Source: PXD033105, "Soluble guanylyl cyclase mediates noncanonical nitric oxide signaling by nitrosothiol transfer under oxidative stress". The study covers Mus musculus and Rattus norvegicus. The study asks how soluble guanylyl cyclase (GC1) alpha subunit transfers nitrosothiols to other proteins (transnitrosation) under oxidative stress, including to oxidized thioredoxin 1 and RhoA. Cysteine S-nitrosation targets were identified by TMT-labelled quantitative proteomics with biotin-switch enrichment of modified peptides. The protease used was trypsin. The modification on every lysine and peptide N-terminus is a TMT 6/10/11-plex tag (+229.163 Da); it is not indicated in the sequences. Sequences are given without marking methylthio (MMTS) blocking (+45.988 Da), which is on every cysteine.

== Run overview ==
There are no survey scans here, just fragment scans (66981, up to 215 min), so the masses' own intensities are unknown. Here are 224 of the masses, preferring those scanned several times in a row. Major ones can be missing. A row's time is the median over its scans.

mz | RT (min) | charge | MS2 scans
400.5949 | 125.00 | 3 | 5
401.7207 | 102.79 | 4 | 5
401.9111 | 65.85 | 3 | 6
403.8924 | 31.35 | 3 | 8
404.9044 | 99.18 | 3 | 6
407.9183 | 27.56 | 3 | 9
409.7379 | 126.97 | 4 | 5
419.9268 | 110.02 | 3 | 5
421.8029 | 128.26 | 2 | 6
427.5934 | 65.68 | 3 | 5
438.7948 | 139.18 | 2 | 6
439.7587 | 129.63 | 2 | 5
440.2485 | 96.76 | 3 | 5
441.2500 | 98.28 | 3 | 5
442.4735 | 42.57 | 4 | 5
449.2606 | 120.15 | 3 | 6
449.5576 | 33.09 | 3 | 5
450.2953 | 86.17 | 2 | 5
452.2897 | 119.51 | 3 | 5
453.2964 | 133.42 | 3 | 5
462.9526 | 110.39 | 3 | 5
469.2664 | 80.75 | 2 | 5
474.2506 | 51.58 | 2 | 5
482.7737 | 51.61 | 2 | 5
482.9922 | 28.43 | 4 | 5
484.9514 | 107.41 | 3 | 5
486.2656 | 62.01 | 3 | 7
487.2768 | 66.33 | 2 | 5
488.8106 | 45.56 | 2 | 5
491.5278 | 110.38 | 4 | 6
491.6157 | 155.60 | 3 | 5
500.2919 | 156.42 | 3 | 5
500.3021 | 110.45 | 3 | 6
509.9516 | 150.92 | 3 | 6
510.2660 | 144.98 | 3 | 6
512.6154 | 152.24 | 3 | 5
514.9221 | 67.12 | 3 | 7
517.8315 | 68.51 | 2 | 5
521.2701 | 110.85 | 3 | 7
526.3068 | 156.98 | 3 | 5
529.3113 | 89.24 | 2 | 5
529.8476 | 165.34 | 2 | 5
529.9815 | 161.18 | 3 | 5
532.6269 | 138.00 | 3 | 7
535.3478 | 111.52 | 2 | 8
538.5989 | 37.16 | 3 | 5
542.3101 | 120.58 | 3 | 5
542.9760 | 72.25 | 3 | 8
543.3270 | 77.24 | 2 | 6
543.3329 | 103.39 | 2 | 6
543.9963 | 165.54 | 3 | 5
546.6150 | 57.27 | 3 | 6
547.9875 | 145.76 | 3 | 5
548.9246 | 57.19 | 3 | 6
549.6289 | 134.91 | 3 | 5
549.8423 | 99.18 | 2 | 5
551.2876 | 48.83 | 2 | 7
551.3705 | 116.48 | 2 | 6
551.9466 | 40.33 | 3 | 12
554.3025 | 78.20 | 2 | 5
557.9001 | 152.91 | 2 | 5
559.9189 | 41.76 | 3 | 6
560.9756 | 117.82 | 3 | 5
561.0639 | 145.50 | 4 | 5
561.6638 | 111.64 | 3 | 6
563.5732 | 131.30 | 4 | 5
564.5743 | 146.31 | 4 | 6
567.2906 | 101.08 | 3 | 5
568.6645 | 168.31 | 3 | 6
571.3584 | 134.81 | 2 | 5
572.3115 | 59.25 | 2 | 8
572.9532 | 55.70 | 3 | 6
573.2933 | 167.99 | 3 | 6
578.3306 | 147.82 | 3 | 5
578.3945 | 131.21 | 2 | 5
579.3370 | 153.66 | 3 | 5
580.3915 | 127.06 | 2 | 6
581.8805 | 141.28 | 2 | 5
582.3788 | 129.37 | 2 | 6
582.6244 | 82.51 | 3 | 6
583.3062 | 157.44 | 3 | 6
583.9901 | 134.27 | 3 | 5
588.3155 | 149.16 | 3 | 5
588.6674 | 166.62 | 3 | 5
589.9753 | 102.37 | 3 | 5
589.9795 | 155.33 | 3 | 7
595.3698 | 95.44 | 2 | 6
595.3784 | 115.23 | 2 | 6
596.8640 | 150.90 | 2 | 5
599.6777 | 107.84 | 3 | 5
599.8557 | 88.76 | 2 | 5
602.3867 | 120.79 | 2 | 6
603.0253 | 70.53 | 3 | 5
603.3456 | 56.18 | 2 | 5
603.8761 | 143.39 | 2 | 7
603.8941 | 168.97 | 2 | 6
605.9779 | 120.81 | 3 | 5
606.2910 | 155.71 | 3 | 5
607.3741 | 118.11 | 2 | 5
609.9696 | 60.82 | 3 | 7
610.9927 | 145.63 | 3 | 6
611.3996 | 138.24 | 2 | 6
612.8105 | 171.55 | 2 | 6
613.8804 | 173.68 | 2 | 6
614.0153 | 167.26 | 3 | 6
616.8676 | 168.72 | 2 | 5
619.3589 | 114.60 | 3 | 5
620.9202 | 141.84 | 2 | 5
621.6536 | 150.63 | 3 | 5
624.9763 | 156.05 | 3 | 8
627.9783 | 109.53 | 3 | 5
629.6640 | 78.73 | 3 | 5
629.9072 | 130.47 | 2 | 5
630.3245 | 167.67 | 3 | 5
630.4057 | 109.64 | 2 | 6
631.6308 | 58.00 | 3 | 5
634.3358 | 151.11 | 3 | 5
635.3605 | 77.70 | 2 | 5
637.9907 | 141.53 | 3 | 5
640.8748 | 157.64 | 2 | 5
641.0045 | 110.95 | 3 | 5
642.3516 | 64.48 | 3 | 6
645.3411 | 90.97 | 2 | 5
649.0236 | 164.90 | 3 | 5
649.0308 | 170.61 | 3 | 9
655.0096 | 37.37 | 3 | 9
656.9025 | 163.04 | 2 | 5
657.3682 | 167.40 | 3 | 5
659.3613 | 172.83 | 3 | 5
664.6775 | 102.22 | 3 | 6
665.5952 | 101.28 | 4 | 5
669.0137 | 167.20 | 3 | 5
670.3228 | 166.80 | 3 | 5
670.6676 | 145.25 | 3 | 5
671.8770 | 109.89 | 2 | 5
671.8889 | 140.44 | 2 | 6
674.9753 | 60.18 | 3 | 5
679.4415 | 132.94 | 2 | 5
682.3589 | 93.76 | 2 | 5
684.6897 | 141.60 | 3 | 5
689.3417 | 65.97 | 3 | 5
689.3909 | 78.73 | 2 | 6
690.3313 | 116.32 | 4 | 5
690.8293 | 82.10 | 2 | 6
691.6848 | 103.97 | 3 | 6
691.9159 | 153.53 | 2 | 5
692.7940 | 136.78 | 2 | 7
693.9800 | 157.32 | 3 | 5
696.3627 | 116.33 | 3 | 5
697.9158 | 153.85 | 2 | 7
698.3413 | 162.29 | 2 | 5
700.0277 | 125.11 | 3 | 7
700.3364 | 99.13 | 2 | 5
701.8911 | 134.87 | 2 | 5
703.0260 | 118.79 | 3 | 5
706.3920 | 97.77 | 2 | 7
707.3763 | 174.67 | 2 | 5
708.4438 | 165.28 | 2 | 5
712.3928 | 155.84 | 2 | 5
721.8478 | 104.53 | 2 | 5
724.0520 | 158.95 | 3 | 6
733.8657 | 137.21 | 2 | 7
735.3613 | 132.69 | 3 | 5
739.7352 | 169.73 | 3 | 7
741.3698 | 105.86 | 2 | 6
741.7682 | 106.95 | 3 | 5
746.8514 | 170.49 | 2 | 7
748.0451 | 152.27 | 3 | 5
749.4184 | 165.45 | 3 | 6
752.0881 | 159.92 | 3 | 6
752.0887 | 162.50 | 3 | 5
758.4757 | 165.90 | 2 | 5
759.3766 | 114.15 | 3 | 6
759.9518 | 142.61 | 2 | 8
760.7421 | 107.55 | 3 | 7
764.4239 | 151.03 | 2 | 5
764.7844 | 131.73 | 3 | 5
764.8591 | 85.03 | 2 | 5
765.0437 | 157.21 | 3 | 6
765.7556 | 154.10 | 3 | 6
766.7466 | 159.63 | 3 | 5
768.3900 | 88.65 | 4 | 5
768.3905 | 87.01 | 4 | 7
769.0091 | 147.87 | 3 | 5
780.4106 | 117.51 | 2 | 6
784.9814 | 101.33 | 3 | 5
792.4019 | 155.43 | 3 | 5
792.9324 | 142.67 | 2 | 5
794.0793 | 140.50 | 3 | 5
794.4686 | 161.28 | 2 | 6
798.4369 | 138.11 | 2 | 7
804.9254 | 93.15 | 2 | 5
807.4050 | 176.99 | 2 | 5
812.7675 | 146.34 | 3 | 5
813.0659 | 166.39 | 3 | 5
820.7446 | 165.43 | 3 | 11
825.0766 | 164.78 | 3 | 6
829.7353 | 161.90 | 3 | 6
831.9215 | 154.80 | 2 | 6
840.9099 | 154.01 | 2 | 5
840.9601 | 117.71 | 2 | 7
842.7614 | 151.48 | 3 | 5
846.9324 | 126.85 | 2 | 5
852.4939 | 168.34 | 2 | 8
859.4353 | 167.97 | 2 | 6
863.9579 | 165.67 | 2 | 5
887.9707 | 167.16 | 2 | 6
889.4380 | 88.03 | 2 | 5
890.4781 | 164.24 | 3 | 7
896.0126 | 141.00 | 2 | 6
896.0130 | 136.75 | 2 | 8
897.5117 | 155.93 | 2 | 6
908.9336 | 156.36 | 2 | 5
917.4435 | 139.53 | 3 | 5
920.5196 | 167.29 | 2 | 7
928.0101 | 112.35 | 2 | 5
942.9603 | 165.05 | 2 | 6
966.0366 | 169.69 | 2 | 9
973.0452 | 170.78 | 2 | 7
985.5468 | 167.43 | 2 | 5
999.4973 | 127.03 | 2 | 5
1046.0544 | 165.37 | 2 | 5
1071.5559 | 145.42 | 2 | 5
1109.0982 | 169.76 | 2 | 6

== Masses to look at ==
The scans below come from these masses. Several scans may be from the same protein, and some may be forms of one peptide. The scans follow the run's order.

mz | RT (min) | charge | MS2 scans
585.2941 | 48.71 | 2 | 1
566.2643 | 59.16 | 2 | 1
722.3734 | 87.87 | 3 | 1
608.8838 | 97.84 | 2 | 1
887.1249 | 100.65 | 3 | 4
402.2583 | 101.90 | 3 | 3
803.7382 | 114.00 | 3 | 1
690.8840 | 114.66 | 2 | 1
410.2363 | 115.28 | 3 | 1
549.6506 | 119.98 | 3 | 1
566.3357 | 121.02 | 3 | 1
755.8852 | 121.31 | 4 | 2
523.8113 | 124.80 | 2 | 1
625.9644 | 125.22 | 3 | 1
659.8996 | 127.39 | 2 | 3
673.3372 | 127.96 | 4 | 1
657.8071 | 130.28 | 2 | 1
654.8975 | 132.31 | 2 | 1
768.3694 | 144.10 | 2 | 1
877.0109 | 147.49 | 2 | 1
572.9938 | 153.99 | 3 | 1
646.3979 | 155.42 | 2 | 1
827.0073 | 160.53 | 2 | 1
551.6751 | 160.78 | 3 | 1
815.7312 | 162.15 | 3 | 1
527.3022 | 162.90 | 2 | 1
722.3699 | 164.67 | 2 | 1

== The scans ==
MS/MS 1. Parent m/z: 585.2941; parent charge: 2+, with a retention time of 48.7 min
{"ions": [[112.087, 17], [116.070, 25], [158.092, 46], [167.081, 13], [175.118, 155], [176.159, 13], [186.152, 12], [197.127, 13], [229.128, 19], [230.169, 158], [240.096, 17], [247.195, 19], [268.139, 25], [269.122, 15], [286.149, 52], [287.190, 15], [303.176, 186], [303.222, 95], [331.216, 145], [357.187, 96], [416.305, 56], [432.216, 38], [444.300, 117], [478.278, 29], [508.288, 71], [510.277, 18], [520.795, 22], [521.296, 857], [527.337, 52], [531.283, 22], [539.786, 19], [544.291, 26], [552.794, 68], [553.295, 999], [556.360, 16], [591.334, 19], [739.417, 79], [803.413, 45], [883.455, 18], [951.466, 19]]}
Fragment assignments: 175.118: y1, 303.176: y2, 432.216: y3, 331.216: b1, 444.300: b2, 591.334: b3, 158.092: y1-NH3, 286.149: y2-NH3, 527.337: b3-CH4SO, 803.413: b5-CH4SO, 303.222: a1, 416.305: a2, 553.295: parent-CH4SO^2, 112.087: immonium R-NH3, 230.169: whole tag
Plausible peptides:
* TLM[Oxidation]M[Oxidation]EQR | almost certain, 99%

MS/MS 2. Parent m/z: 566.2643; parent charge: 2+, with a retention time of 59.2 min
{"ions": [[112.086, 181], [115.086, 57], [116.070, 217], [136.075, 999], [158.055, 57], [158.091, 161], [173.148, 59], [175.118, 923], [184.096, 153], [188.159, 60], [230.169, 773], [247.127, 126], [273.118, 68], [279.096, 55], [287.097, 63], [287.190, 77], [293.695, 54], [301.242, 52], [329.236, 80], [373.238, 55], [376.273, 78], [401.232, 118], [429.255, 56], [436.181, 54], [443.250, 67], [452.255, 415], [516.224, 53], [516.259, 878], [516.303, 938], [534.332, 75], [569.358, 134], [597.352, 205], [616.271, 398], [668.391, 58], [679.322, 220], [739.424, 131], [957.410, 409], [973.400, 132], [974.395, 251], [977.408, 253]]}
Fragment assignments: 175.118: y1, 616.271: y4, 287.190: b1, 401.232: b2, 516.259: b3, 679.322: b4, 957.410: b6, 158.091: y1-NH3, 273.118: y2-NH3, 436.181: y3-NH3, 373.238: a2, 279.096: internal DY, 112.086: immonium R-NH3, 136.075: immonium Y, 230.169: whole tag
Plausible peptides:
* GNDYYDR | almost certain, 98%

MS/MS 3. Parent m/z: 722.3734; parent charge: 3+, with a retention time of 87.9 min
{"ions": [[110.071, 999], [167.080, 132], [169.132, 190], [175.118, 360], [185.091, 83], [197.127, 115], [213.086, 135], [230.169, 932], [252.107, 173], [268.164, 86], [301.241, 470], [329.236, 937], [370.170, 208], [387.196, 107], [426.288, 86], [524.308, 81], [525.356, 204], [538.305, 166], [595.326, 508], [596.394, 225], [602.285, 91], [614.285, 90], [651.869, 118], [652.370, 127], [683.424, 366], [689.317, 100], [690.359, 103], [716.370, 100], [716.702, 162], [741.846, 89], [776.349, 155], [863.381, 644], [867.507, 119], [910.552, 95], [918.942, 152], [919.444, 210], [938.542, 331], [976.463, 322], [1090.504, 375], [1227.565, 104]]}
Fragment assignments: 175.118: y1, 387.196: y3, 602.285: y6, 689.317: y7, 776.349: y8, 863.381: y9, 976.463: y10, 1090.504: y11, 1227.565: y12, 614.285: y12^2, 741.846: y15^2, 918.942: y19^2, 329.236: b1, 426.288: b2, 525.356: b3, 596.394: b4, 683.424: b5, 867.507: b7, 938.542: b8, 538.305: b9^2, 595.326: b10^2, 651.869: b11^2, 370.170: y3-NH3, 301.241: a1, 910.552: a8, 716.370: parent-H2O^3, 716.702: parent-NH3^3, 167.080: internal SP-H2O, 169.132: internal PV-CO, 185.091: internal SP, 197.127: internal PV, 213.086: internal PD, 252.107: internal HN, 268.164: internal PVA, 110.071: immonium H, 230.169: whole tag, 652.370: b11^2 iso1, 919.444: y19^2 iso1
Plausible peptides:
* VPVASPSAHNISSSSGAPDR | almost certain, 99%

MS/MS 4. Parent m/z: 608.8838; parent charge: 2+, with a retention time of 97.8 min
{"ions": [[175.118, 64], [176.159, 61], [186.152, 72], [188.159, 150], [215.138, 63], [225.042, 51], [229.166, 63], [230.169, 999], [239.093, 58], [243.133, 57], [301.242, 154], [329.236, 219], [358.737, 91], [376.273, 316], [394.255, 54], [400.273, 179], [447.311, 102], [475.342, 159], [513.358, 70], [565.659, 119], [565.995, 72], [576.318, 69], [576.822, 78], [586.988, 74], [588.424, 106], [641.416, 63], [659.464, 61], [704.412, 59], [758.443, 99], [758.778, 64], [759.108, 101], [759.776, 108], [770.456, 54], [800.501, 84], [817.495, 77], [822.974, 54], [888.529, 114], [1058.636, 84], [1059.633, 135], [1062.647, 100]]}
Fragment assignments: 376.273: y1, 447.311: y2, 704.412: y4, 817.495: y5, 888.529: y6, 329.236: b1, 400.273: b2, 513.358: b3, 641.416: b4, 770.456: b5, 301.242: a1, 230.169: whole tag
Plausible peptides:
* VALQEAK | almost certain, 99%

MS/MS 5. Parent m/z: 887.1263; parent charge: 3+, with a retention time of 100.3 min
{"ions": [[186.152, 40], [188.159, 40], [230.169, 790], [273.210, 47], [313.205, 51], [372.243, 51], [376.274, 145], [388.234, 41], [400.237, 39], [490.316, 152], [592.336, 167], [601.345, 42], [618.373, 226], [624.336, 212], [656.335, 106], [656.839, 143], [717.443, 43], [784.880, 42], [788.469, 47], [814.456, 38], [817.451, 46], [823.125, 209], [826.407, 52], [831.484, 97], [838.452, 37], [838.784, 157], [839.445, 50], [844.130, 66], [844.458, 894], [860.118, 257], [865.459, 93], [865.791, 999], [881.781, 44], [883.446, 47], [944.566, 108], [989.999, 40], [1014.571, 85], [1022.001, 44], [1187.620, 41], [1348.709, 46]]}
Fragment assignments: nothing assigned
Plausible peptides: no confident match

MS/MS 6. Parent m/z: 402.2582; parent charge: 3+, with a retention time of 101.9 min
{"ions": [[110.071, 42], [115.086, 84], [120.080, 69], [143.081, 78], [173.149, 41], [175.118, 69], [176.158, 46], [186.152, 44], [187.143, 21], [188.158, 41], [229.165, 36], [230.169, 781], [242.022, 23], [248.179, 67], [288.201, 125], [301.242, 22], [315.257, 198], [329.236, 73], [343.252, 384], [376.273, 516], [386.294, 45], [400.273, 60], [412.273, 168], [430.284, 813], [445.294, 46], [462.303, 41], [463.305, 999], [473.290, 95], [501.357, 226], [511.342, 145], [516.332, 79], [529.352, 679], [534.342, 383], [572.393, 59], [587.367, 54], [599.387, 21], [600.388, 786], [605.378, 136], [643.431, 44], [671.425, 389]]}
Fragment assignments: 376.273: y1, 463.305: y2, 534.342: y3, 605.378: y4, 343.252: b1, 430.284: b2, 529.352: b3, 600.388: b4, 671.425: b5, 445.294: y2-H2O, 516.332: y3-H2O, 587.367: y4-H2O, 412.273: b2-H2O, 511.342: b3-H2O, 315.257: a1, 501.357: a3, 572.393: a4, 643.431: a5, 115.086: internal AA-CO, 143.081: internal AA, 230.169: whole tag
Plausible peptides:
* ISVAAASK | almost certain, 99%

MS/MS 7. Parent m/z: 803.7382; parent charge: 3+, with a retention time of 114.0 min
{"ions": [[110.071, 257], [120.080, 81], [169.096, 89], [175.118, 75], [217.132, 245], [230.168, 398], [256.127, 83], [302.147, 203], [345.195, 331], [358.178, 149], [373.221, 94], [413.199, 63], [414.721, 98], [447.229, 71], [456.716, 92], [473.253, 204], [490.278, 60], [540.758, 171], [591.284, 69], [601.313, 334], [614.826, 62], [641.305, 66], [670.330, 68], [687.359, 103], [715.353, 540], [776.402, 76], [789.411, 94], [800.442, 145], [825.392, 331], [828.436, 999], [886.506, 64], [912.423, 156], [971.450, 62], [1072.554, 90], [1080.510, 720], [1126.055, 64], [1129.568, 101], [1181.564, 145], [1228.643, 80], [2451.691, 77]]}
Fragment assignments: 175.118: y1, 447.229: y4, 641.305: y6, 825.392: y8, 413.199: y8^2, 912.423: y9, 456.716: y9^2, 1080.510: y11, 540.758: y11^2, 1181.564: y12, 591.284: y12^2, 345.195: b1, 473.253: b2, 601.313: b3, 715.353: b4, 828.436: b5, 1072.554: b7, 1129.568: b8, 1228.643: b9, 687.359: a4, 800.442: a5, 169.096: internal PA, 256.127: internal PAS, 302.147: internal PFG, 110.071: immonium H, 120.080: immonium F, 230.168: whole tag
Plausible peptides:
* DQQNLPFGVTPASPSGHSQGR | almost certain, 99%

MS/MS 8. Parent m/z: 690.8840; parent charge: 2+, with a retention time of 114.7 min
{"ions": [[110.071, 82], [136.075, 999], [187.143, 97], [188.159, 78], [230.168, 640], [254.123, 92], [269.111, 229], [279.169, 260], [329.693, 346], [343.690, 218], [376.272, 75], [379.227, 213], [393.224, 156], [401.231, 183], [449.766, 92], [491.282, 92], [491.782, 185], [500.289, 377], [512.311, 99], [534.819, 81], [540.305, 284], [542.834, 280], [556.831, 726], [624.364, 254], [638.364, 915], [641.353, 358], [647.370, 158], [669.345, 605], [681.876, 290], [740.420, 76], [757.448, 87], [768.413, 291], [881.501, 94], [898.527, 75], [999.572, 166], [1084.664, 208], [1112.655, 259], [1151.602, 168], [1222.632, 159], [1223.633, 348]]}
Fragment assignments: 269.111: y2, 401.231: b3, 343.690: b5^2, 393.224: b6^2, 898.527: b7, 449.766: b7^2, 999.572: b8, 500.289: b8^2, 1112.655: b9, 556.831: b9^2, 638.364: b10^2, 540.305: b4-NH3, 669.345: b5-NH3, 768.413: b6-NH3, 881.501: b7-NH3, 491.282: b8-H2O^2, 1084.664: a9, 681.876: parent-H2O^2, 136.075: immonium Y, 230.168: whole tag
Plausible peptides:
* GGGREVITIYS | almost certain, 99%

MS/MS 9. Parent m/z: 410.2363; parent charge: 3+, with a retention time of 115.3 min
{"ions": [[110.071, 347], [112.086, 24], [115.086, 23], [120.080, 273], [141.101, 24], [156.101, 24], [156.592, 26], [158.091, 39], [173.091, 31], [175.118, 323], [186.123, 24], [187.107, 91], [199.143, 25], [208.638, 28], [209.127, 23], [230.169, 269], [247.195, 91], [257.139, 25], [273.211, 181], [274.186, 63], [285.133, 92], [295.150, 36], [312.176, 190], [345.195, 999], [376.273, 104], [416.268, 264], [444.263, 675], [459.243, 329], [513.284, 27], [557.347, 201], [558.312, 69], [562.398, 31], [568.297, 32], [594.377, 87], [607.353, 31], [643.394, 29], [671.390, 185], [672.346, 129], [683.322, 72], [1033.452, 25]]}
Fragment assignments: 175.118: y1, 312.176: y2, 156.592: y2^2, 459.243: y3, 558.312: y4, 345.195: b1, 444.263: b2, 557.347: b3, 671.390: b4, 158.091: y1-NH3, 295.150: y2-NH3, 416.268: a2, 643.394: a4, 257.139: internal FH-CO, 285.133: internal FH, 110.071: immonium H, 112.086: immonium R-NH3, 120.080: immonium F, 230.169: whole tag
Plausible peptides:
* DVINVFHR | almost certain, 99%

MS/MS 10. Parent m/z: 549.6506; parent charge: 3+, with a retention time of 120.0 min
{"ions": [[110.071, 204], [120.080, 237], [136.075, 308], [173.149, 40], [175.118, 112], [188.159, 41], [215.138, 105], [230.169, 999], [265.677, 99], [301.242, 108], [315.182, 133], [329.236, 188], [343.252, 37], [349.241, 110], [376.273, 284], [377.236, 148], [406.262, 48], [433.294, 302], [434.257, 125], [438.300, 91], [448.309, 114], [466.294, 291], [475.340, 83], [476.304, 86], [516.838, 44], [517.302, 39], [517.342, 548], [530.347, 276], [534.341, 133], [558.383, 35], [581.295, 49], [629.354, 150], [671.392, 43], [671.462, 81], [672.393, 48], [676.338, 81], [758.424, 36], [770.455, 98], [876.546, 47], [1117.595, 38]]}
Fragment assignments: 376.273: y1, 433.294: y2, 530.347: y3, 265.677: y3^2, 758.424: y6, 329.236: b1, 466.294: b2, 629.354: b3, 315.182: b3^2, 1117.595: b8, 301.242: a1, 438.300: a2, 110.071: immonium H, 120.080: immonium F, 136.075: immonium Y, 230.169: whole tag
Plausible peptides:
* VHYLFGGNPGK | almost certain, 99%

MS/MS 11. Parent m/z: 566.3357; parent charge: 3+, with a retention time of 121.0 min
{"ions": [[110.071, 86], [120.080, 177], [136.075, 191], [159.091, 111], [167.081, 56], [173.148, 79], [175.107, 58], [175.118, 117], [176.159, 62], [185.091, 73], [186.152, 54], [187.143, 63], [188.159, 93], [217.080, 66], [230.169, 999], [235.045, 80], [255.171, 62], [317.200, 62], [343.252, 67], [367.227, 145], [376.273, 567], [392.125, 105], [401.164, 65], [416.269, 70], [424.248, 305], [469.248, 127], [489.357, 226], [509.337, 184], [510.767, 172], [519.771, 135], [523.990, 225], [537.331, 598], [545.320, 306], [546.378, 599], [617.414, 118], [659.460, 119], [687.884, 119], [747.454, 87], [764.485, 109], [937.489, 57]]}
Fragment assignments: 376.273: y1, 489.357: y2, 546.378: y3, 659.460: y4, 367.227: b1, 424.248: b2, 537.331: b3, 937.489: b7, 469.248: b7^2, 519.771: b8^2, 510.767: b8-H2O^2, 509.337: a3, 167.081: internal PS-H2O, 185.091: internal PS, 217.080: internal TD, 401.164: internal PSTD, 110.071: immonium H, 230.169: whole tag
Plausible peptides:
* HGLPSTDTLGLK | almost certain, 99%

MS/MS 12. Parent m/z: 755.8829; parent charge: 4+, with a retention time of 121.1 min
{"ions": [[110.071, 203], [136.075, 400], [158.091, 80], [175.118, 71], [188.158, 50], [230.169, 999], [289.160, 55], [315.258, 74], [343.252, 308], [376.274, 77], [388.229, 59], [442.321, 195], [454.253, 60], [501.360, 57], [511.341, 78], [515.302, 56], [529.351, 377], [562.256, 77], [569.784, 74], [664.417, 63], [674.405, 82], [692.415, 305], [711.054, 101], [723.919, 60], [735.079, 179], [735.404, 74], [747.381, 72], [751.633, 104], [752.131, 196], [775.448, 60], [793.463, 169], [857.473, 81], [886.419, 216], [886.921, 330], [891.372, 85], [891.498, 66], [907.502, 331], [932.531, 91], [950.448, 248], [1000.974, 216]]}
Fragment assignments: 175.118: y1, 289.160: y3, 562.256: y6, 891.372: y9, 886.419: y15^2, 950.448: y16^2, 1000.974: y17^2, 343.252: b1, 442.321: b2, 529.351: b3, 692.415: b4, 793.463: b5, 907.502: b6, 932.531: b13^2, 158.091: y1-NH3, 511.341: b3-H2O, 674.405: b4-H2O, 775.448: b5-H2O, 315.258: a1, 501.360: a3, 664.417: a4, 751.633: parent-NH3^4, 110.071: immonium H, 136.075: immonium Y, 230.169: whole tag, 886.921: y15^2 iso1
Plausible peptides:
* LVSYTNLTQGAKEHEEAESGEGGR | almost certain, 99%

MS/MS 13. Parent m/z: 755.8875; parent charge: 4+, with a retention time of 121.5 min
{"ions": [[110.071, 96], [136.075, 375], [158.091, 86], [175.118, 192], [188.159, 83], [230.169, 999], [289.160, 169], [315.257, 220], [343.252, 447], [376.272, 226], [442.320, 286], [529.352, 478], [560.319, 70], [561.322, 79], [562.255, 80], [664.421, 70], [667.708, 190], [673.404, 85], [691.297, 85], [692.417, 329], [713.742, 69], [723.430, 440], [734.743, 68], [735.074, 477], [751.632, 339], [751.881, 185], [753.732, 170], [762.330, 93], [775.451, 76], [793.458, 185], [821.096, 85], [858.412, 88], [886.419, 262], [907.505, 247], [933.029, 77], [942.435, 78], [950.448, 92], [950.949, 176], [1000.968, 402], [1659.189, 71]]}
The same precursor as scan 12 and at about the same time. Shared peaks include that scan's b5, b6, y1, y3, y6, y15^2, y16^2 and y17^2.
Fragment assignments: 175.118: y1, 289.160: y3, 562.255: y6, 691.297: y7, 762.330: y8, 886.419: y15^2, 950.448: y16^2, 1000.968: y17^2, 343.252: b1, 442.320: b2, 529.352: b3, 692.417: b4, 793.458: b5, 907.505: b6, 667.708: b14^3, 753.732: b16^3, 158.091: y1-NH3, 775.451: b5-H2O, 315.257: a1, 664.421: a4, 751.632: parent-NH3^4, 110.071: immonium H, 136.075: immonium Y, 230.169: whole tag, 751.881: parent-NH3^4 iso1, 950.949: y16^2 iso1
Plausible peptides:
* LVSYTNLTQGAKEHEEAESGEGGR | almost certain, 99%

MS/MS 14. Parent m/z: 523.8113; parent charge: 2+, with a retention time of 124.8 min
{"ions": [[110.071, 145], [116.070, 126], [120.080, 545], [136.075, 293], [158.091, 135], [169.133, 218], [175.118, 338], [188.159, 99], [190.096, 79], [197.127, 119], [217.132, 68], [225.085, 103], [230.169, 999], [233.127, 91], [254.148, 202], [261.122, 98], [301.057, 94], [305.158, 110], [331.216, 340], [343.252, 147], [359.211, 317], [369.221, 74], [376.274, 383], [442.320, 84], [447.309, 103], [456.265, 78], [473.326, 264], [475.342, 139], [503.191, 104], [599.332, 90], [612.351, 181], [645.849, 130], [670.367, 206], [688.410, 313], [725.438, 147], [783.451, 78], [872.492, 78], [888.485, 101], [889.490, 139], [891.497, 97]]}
Fragment assignments: 175.118: y1, 688.410: y6, 359.211: b1, 456.265: b2, 612.351: b4, 725.438: b5, 158.091: y1-NH3, 305.158: y2-NH3, 331.216: a1, 254.148: internal PVG, 120.080: immonium F, 230.169: whole tag
Plausible peptides:
* EPVGLFR | almost certain, 98%

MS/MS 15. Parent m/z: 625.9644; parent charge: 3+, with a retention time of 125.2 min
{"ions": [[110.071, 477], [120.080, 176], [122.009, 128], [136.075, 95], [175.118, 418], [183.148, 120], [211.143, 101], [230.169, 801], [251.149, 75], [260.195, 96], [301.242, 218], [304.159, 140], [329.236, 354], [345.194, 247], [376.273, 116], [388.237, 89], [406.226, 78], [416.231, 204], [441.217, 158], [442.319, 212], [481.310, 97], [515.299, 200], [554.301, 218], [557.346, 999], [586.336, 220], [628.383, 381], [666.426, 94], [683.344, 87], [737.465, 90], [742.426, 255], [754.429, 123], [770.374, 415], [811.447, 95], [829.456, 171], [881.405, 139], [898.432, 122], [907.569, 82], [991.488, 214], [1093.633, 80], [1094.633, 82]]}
Fragment assignments: 175.118: y1, 304.159: y2, 441.217: y3, 554.301: y4, 683.344: y5, 770.374: y6, 898.432: y7, 329.236: b1, 442.319: b2, 557.346: b3, 628.383: b4, 742.426: b5, 829.456: b6, 881.405: y7-NH3, 811.447: b6-H2O, 301.242: a1, 251.149: internal LH, 110.071: immonium H, 230.169: whole tag
Plausible peptides:
* VLDANSCQSELHER | almost certain, 99%
Probable second peptide in the scan: DAVAPAPLLR (2+), giving 416.231: b2, 515.299: b3, 586.336: b4, 666.426: y6, 737.465: y7, 754.429: b6, 907.569: y9

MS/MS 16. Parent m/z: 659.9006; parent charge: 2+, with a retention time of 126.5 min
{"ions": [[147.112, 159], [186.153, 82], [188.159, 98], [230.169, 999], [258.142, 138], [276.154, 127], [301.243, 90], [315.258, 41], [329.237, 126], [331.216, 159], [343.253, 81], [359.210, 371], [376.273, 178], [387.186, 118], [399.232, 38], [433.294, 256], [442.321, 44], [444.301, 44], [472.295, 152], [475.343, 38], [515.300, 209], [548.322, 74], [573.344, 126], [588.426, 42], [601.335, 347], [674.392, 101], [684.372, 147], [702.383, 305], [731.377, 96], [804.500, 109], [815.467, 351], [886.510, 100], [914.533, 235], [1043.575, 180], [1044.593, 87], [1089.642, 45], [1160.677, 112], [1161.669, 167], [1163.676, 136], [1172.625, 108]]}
Fragment assignments: 376.273: y1, 433.294: y2, 331.216: b1, 444.301: b2, 573.344: b3, 702.383: b4, 815.467: b5, 886.510: b6, 684.372: b4-H2O, 674.392: a4, 230.169: whole tag
Plausible peptides:
* TIEELAGK | almost certain, 99%

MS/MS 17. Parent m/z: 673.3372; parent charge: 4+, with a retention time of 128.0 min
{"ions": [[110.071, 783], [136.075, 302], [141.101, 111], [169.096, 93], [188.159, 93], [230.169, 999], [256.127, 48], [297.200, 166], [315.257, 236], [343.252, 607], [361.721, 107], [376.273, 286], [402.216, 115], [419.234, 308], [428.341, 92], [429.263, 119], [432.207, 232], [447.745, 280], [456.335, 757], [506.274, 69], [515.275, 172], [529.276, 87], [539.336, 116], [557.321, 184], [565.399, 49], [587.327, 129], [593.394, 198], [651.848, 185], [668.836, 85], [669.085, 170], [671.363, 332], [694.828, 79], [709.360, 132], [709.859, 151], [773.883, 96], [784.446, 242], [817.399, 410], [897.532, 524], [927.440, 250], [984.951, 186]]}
Fragment assignments: 376.273: y1, 539.336: y2, 587.327: y5^2, 651.848: y6^2, 709.360: y7^2, 773.883: y8^2, 817.399: y9^2, 927.440: y11^2, 984.951: y12^2, 343.252: b1, 456.335: b2, 593.394: b3, 297.200: b3^2, 361.721: b4^2, 419.234: b5^2, 447.745: b6^2, 529.276: b7^2, 694.828: b10^2, 315.257: a1, 428.341: a2, 565.399: a3, 668.836: parent-H2O^4, 669.085: parent-NH3^4, 110.071: immonium H, 136.075: immonium Y, 230.169: whole tag, 709.859: y7^2 iso1
Plausible peptides:
* IIHEDGYSEDECKQYK | almost certain, 99%

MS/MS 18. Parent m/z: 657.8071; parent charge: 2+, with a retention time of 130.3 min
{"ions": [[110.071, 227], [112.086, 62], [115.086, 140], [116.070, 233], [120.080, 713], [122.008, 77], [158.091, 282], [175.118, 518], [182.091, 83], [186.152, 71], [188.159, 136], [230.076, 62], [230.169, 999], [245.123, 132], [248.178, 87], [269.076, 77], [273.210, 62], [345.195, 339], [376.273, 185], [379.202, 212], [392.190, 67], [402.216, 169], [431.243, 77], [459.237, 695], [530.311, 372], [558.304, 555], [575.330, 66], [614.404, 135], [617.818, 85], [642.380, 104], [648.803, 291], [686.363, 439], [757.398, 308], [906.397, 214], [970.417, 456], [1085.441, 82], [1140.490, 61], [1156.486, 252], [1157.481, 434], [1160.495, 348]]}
Fragment assignments: 175.118: y1, 970.417: y9, 345.195: b1, 402.216: b2, 459.237: b3, 558.304: b4, 686.363: b5, 757.398: b6, 906.397: b7, 1140.490: b9, 158.091: y1-NH3, 245.123: y2-NH3, 392.190: y3-NH3, 431.243: a3, 530.311: a4, 648.803: parent-H2O^2, 112.086: immonium R-NH3, 120.080: immonium F, 230.169: whole tag
Plausible peptides:
* DGGVQACFSR | almost certain, 99%

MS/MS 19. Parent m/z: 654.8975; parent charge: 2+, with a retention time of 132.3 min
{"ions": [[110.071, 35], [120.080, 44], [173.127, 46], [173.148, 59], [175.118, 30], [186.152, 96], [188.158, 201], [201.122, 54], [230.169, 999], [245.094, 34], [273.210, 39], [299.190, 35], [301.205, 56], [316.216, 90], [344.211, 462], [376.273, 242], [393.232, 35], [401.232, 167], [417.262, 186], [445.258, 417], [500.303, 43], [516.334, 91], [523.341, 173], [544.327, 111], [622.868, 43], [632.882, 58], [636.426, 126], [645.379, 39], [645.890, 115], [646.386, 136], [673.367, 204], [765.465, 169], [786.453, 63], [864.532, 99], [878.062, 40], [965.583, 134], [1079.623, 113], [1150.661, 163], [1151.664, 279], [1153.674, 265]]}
Fragment assignments: 376.273: y1, 523.341: y2, 636.426: y3, 765.465: y4, 864.532: y5, 965.583: y6, 344.211: b1, 445.258: b2, 544.327: b3, 673.367: b4, 786.453: b5, 316.216: a1, 417.262: a2, 516.334: a3, 645.890: parent-H2O^2, 646.386: parent-NH3^2, 173.127: internal TV-CO, 201.122: internal TV, 120.080: immonium F, 230.169: whole tag
Plausible peptides:
* NTVEIFK | almost certain, 99%

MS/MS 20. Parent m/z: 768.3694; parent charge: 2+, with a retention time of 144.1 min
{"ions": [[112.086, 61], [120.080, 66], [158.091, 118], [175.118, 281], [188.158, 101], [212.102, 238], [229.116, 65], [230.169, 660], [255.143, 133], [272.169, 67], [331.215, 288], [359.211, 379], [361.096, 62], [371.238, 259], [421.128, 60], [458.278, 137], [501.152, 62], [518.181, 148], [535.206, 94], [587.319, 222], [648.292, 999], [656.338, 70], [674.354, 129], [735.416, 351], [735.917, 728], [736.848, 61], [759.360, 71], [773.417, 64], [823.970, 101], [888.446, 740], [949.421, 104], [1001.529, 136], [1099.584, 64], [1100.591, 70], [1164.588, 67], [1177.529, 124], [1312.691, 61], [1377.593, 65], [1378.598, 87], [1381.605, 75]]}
Fragment assignments: 175.118: y1, 535.206: y4, 648.292: y5, 949.421: y8, 1177.529: y10, 359.211: b1, 458.278: b2, 587.319: b3, 674.354: b4, 773.417: b5, 888.446: b6, 1001.529: b7, 158.091: y1-NH3, 421.128: y3-NH3, 518.181: y4-NH3, 656.338: b4-H2O, 331.215: a1, 759.360: parent-H2O^2, 212.102: internal PN, 229.116: internal VE, 361.096: internal PNC, 112.086: immonium R-NH3, 230.169: whole tag
Plausible peptides:
* EVESVDLPNCR | almost certain, 99%

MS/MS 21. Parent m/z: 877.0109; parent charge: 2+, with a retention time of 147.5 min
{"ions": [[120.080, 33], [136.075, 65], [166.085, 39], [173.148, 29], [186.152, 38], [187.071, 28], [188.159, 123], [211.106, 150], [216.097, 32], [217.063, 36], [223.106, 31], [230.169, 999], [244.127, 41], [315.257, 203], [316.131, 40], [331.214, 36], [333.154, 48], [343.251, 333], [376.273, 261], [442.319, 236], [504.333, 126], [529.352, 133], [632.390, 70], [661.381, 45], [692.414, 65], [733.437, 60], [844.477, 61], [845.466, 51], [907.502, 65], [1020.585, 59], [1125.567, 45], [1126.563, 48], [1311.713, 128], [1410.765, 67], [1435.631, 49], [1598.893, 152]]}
Relative to scan 12, the neutral mass is about 1267.50 Da lighter. Recurring here: that scan's b1, b2, b3, b4 and b6.
Fragment assignments: 376.273: y1, 504.333: y3, 632.390: y4, 733.437: y5, 1311.713: y10, 1410.765: y11, 343.251: b1, 442.319: b2, 529.352: b3, 692.414: b4, 907.502: b6, 1020.585: b7, 315.257: a1, 216.097: internal TN, 136.075: immonium Y, 230.169: whole tag
Plausible peptides:
* LVSYTNLTQGAK | almost certain, 99%

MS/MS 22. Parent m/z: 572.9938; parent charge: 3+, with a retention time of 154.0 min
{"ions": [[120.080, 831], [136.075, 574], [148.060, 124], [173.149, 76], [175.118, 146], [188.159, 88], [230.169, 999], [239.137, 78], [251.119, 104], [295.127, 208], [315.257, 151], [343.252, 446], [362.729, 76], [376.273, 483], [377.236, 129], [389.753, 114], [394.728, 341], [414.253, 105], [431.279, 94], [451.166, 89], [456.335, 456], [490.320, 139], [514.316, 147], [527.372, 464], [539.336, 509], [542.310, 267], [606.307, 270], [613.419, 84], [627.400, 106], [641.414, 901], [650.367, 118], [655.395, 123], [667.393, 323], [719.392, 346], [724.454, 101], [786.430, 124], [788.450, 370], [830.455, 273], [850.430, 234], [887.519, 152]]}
Fragment assignments: 376.273: y1, 539.336: y2, 667.393: y3, 830.455: y4, 343.252: b1, 456.335: b2, 527.372: b3, 641.414: b4, 788.450: b5, 887.519: b6, 650.367: y3-NH3, 724.454: b5-CH4SO, 315.257: a1, 613.419: a4, 136.075: immonium Y, 230.169: whole tag
Plausible peptides:
* LLANM[Oxidation]VYQYK | almost certain, 99%

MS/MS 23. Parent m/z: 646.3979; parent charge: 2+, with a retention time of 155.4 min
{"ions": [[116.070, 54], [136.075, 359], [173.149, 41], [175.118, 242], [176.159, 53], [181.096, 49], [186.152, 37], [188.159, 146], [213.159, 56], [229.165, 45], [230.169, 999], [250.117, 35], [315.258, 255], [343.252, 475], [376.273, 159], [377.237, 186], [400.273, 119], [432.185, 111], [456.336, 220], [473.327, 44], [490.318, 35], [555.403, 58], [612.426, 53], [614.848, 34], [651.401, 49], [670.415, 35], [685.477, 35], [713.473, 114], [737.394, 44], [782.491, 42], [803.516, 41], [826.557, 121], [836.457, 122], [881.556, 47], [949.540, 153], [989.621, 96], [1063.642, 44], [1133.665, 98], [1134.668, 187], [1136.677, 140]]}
Fragment assignments: 175.118: y1, 737.394: y6, 836.457: y7, 949.540: y8, 343.252: b1, 456.336: b2, 555.403: b3, 612.426: b4, 713.473: b5, 826.557: b6, 989.621: b7, 315.258: a1, 685.477: a5, 213.159: internal LV, 136.075: immonium Y, 230.169: whole tag
Plausible peptides:
* LLVGTLYQR | almost certain, 99%

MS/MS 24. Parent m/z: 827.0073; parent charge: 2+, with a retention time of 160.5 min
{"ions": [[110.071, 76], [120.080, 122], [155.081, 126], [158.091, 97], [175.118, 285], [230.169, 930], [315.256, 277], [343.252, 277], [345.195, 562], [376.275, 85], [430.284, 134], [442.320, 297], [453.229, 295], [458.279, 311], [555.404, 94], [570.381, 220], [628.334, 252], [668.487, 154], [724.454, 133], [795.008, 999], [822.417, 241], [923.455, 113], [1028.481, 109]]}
Fragment assignments: 376.275: y1, 570.381: y3, 724.454: y5, 343.252: b1, 442.320: b2, 555.404: b3, 668.487: b4, 315.256: a1, 795.008: parent-CH4SO^2, 230.169: whole tag
Plausible peptides:
* LVLLNM[Oxidation]PGPPK | almost certain, 99%

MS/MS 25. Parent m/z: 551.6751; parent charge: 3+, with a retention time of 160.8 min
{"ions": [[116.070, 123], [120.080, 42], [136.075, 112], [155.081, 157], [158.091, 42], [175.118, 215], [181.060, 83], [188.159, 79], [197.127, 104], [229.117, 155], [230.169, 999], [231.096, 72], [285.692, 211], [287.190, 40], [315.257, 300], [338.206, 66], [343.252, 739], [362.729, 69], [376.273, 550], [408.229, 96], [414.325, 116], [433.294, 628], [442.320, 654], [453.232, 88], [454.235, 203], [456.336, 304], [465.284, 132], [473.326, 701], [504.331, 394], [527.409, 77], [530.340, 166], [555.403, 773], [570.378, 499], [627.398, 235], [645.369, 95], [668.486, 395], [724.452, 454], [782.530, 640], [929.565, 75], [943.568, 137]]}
The same neutral mass as scan 24, in a different charge state and at about the same time. Shared peaks include that scan's b1, b2, b3, b4, y1, y3 and y5.
Fragment assignments: 376.273: y1, 473.326: y2, 570.378: y3, 285.692: y3^2, 627.398: y4, 724.452: y5, 362.729: y5^2, 343.252: b1, 442.320: b2, 555.403: b3, 668.486: b4, 782.530: b5, 929.565: b6, 315.257: a1, 414.325: a2, 527.409: a3, 530.340: parent-CH4SO^3, 155.081: internal PG, 230.169: whole tag
Plausible peptides:
* LVLLNM[Oxidation]PGPPK | almost certain, 99%

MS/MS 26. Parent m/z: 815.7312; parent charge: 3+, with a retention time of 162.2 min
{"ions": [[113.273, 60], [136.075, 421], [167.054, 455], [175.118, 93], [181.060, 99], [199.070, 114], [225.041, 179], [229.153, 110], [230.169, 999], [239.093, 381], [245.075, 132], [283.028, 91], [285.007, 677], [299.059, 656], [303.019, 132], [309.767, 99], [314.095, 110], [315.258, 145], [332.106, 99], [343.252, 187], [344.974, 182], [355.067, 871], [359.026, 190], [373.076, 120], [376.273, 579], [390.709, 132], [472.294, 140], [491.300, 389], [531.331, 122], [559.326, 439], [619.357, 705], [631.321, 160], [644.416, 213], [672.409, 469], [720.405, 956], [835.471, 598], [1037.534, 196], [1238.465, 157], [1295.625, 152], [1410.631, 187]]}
Fragment assignments: 376.273: y1, 491.300: y2, 619.357: y4, 720.405: y5, 343.252: b1, 472.294: b2, 559.326: b3, 672.409: b4, 835.471: b5, 1037.534: b7, 1410.631: b10, 315.258: a1, 531.331: a3, 644.416: a4, 245.075: internal DE, 314.095: internal SDE-H2O, 332.106: internal SDE, 136.075: immonium Y, 230.169: whole tag
Plausible peptides:
* LESLYSDEEDESVTGADK | almost certain, 99%

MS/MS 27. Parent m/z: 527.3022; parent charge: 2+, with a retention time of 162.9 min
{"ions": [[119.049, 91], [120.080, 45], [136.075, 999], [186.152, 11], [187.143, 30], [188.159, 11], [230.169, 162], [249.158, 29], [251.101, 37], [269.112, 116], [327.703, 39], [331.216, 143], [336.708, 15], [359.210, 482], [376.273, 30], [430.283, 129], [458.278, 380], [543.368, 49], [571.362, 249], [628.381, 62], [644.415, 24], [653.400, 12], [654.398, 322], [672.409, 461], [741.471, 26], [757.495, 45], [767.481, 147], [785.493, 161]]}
Compared with scan 8, the neutral mass is about 327.16 Da lighter. The peaks in common include scan 8's y2. Shifted by that mass: scan 8's b7 to 571.362 (b3 here), b8 to 672.409 (b4 here), b9 to 785.493 (b5 here).
Fragment assignments: 269.112: y2, 359.210: b1, 458.278: b2, 571.362: b3, 672.409: b4, 785.493: b5, 251.101: y2-H2O, 654.398: b4-H2O, 767.481: b5-H2O, 331.216: a1, 430.283: a2, 543.368: a3, 644.415: a4, 757.495: a5, 136.075: immonium Y, 230.169: whole tag
Plausible peptides:
* EVITIYS | almost certain, 98%

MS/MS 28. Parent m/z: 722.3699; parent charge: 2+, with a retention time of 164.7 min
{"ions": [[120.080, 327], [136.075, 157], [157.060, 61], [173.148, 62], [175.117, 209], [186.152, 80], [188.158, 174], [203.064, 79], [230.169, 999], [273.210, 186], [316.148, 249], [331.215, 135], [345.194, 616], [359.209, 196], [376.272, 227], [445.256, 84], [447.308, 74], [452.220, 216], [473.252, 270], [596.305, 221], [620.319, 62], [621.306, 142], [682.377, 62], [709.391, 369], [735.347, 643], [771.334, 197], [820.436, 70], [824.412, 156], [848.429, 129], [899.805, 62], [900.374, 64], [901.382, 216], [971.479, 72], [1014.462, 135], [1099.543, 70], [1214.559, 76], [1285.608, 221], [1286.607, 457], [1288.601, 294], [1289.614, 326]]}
Fragment assignments: 376.272: y1, 447.308: y2, 596.305: y3, 709.391: y4, 824.412: y5, 971.479: y6, 1099.543: y7, 345.194: b1, 473.252: b2, 620.319: b3, 735.347: b4, 848.429: b5, 445.256: a2, 820.436: a5, 120.080: immonium F, 230.169: whole tag
Plausible peptides:
* DQFDICAK | almost certain, 99%

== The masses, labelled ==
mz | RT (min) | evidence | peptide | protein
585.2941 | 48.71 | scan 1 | TLM[Oxidation]M[Oxidation]EQR | Slc12a4 (or a close relative)
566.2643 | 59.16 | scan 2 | GNDYYDR | Slc12a4
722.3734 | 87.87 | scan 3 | VPVASPSAHNISSSSGAPDR | Mark2
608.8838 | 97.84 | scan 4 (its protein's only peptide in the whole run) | VALQEAK | Ccnl1 (rests on one peptide)
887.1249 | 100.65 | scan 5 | unlabelled | -
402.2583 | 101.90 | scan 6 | ISVAAASK | Psmb5
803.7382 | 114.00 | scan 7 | DQQNLPFGVTPASPSGHSQGR | Mark2
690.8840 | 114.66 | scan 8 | GGGREVITIYS | Slc12a4 (or a close relative)
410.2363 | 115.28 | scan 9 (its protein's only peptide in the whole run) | DVINVFHR | Ccnl2 (rests on one peptide)
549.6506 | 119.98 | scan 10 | VHYLFGGNPGK | Mkln1
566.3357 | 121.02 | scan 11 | HGLPSTDTLGLK | Slc12a4
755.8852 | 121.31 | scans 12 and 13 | LVSYTNLTQGAKEHEEAESGEGGR | Slc12a4
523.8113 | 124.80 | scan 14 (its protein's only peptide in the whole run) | EPVGLFR | Dsc2 (rests on one peptide)
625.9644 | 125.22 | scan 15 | VLDANSCQSELHER | Mark2
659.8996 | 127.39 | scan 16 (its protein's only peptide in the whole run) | TIEELAGK | Uncharacterized protein C3orf62 homolog (Q9D9C7) (rests on one peptide)
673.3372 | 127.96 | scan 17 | IIHEDGYSEDECKQYK | Gnai3
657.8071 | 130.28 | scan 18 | DGGVQACFSR | Gnai3
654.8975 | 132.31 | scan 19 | NTVEIFK | Pon2
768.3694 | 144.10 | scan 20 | EVESVDLPNCR | Pon2
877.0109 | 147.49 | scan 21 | LVSYTNLTQGAK | Slc12a4
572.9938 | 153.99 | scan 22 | LLANM[Oxidation]VYQYK | Psmb5
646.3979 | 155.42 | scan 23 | LLVGTLYQR | Pon2
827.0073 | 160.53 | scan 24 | LVLLNM[Oxidation]PGPPK | Slc12a4 (or a close relative)
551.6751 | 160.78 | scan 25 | LVLLNM[Oxidation]PGPPK | Slc12a4 (or a close relative)
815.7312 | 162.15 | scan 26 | LESLYSDEEDESVTGADK | Slc12a4
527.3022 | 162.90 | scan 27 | EVITIYS | Slc12a4 (or a close relative)
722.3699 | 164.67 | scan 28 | DQFDICAK | Slc12a4

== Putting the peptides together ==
- Scans 1, 2, 8, 11, 12, 13, 21, 24, 25, 26, 27 and 28: 10 peptides of Solute carrier family 12 member 4 (Slc12a4, Q63632, Rattus norvegicus). These scans cover residues 58-64, 86-109, 318-325, 394-405, 926-932, 962-979, 1038-1048 and 1075-1085 of its 1085 residues. 4 of the peptides could also come from a close relative.
- Scans 3, 7 and 15: 3 peptides of Serine/threonine-protein kinase MARK2 (Mark2, O08679, Rattus norvegicus). These scans cover residues 508-527, 550-570 and 651-664 of its 722 residues.
- Scans 6 and 22: 2 peptides of Proteasome subunit beta type-5 (Psmb5, P28075, Rattus norvegicus). These scans cover residues 133-150 of its 263 residues.
- Scans 17 and 18: 2 peptides of Guanine nucleotide-binding protein G(i) subunit alpha-3 (Gnai3, P08753, Rattus norvegicus). These scans cover residues 55-70 and 133-142 of its 354 residues.
- Scans 19, 20 and 23: 3 peptides of Serum paraoxonase/arylesterase 2 (Pon2, Q6AXM8, Rattus norvegicus). These scans cover residues 33-43, 138-144 and 340-348 of its 354 residues.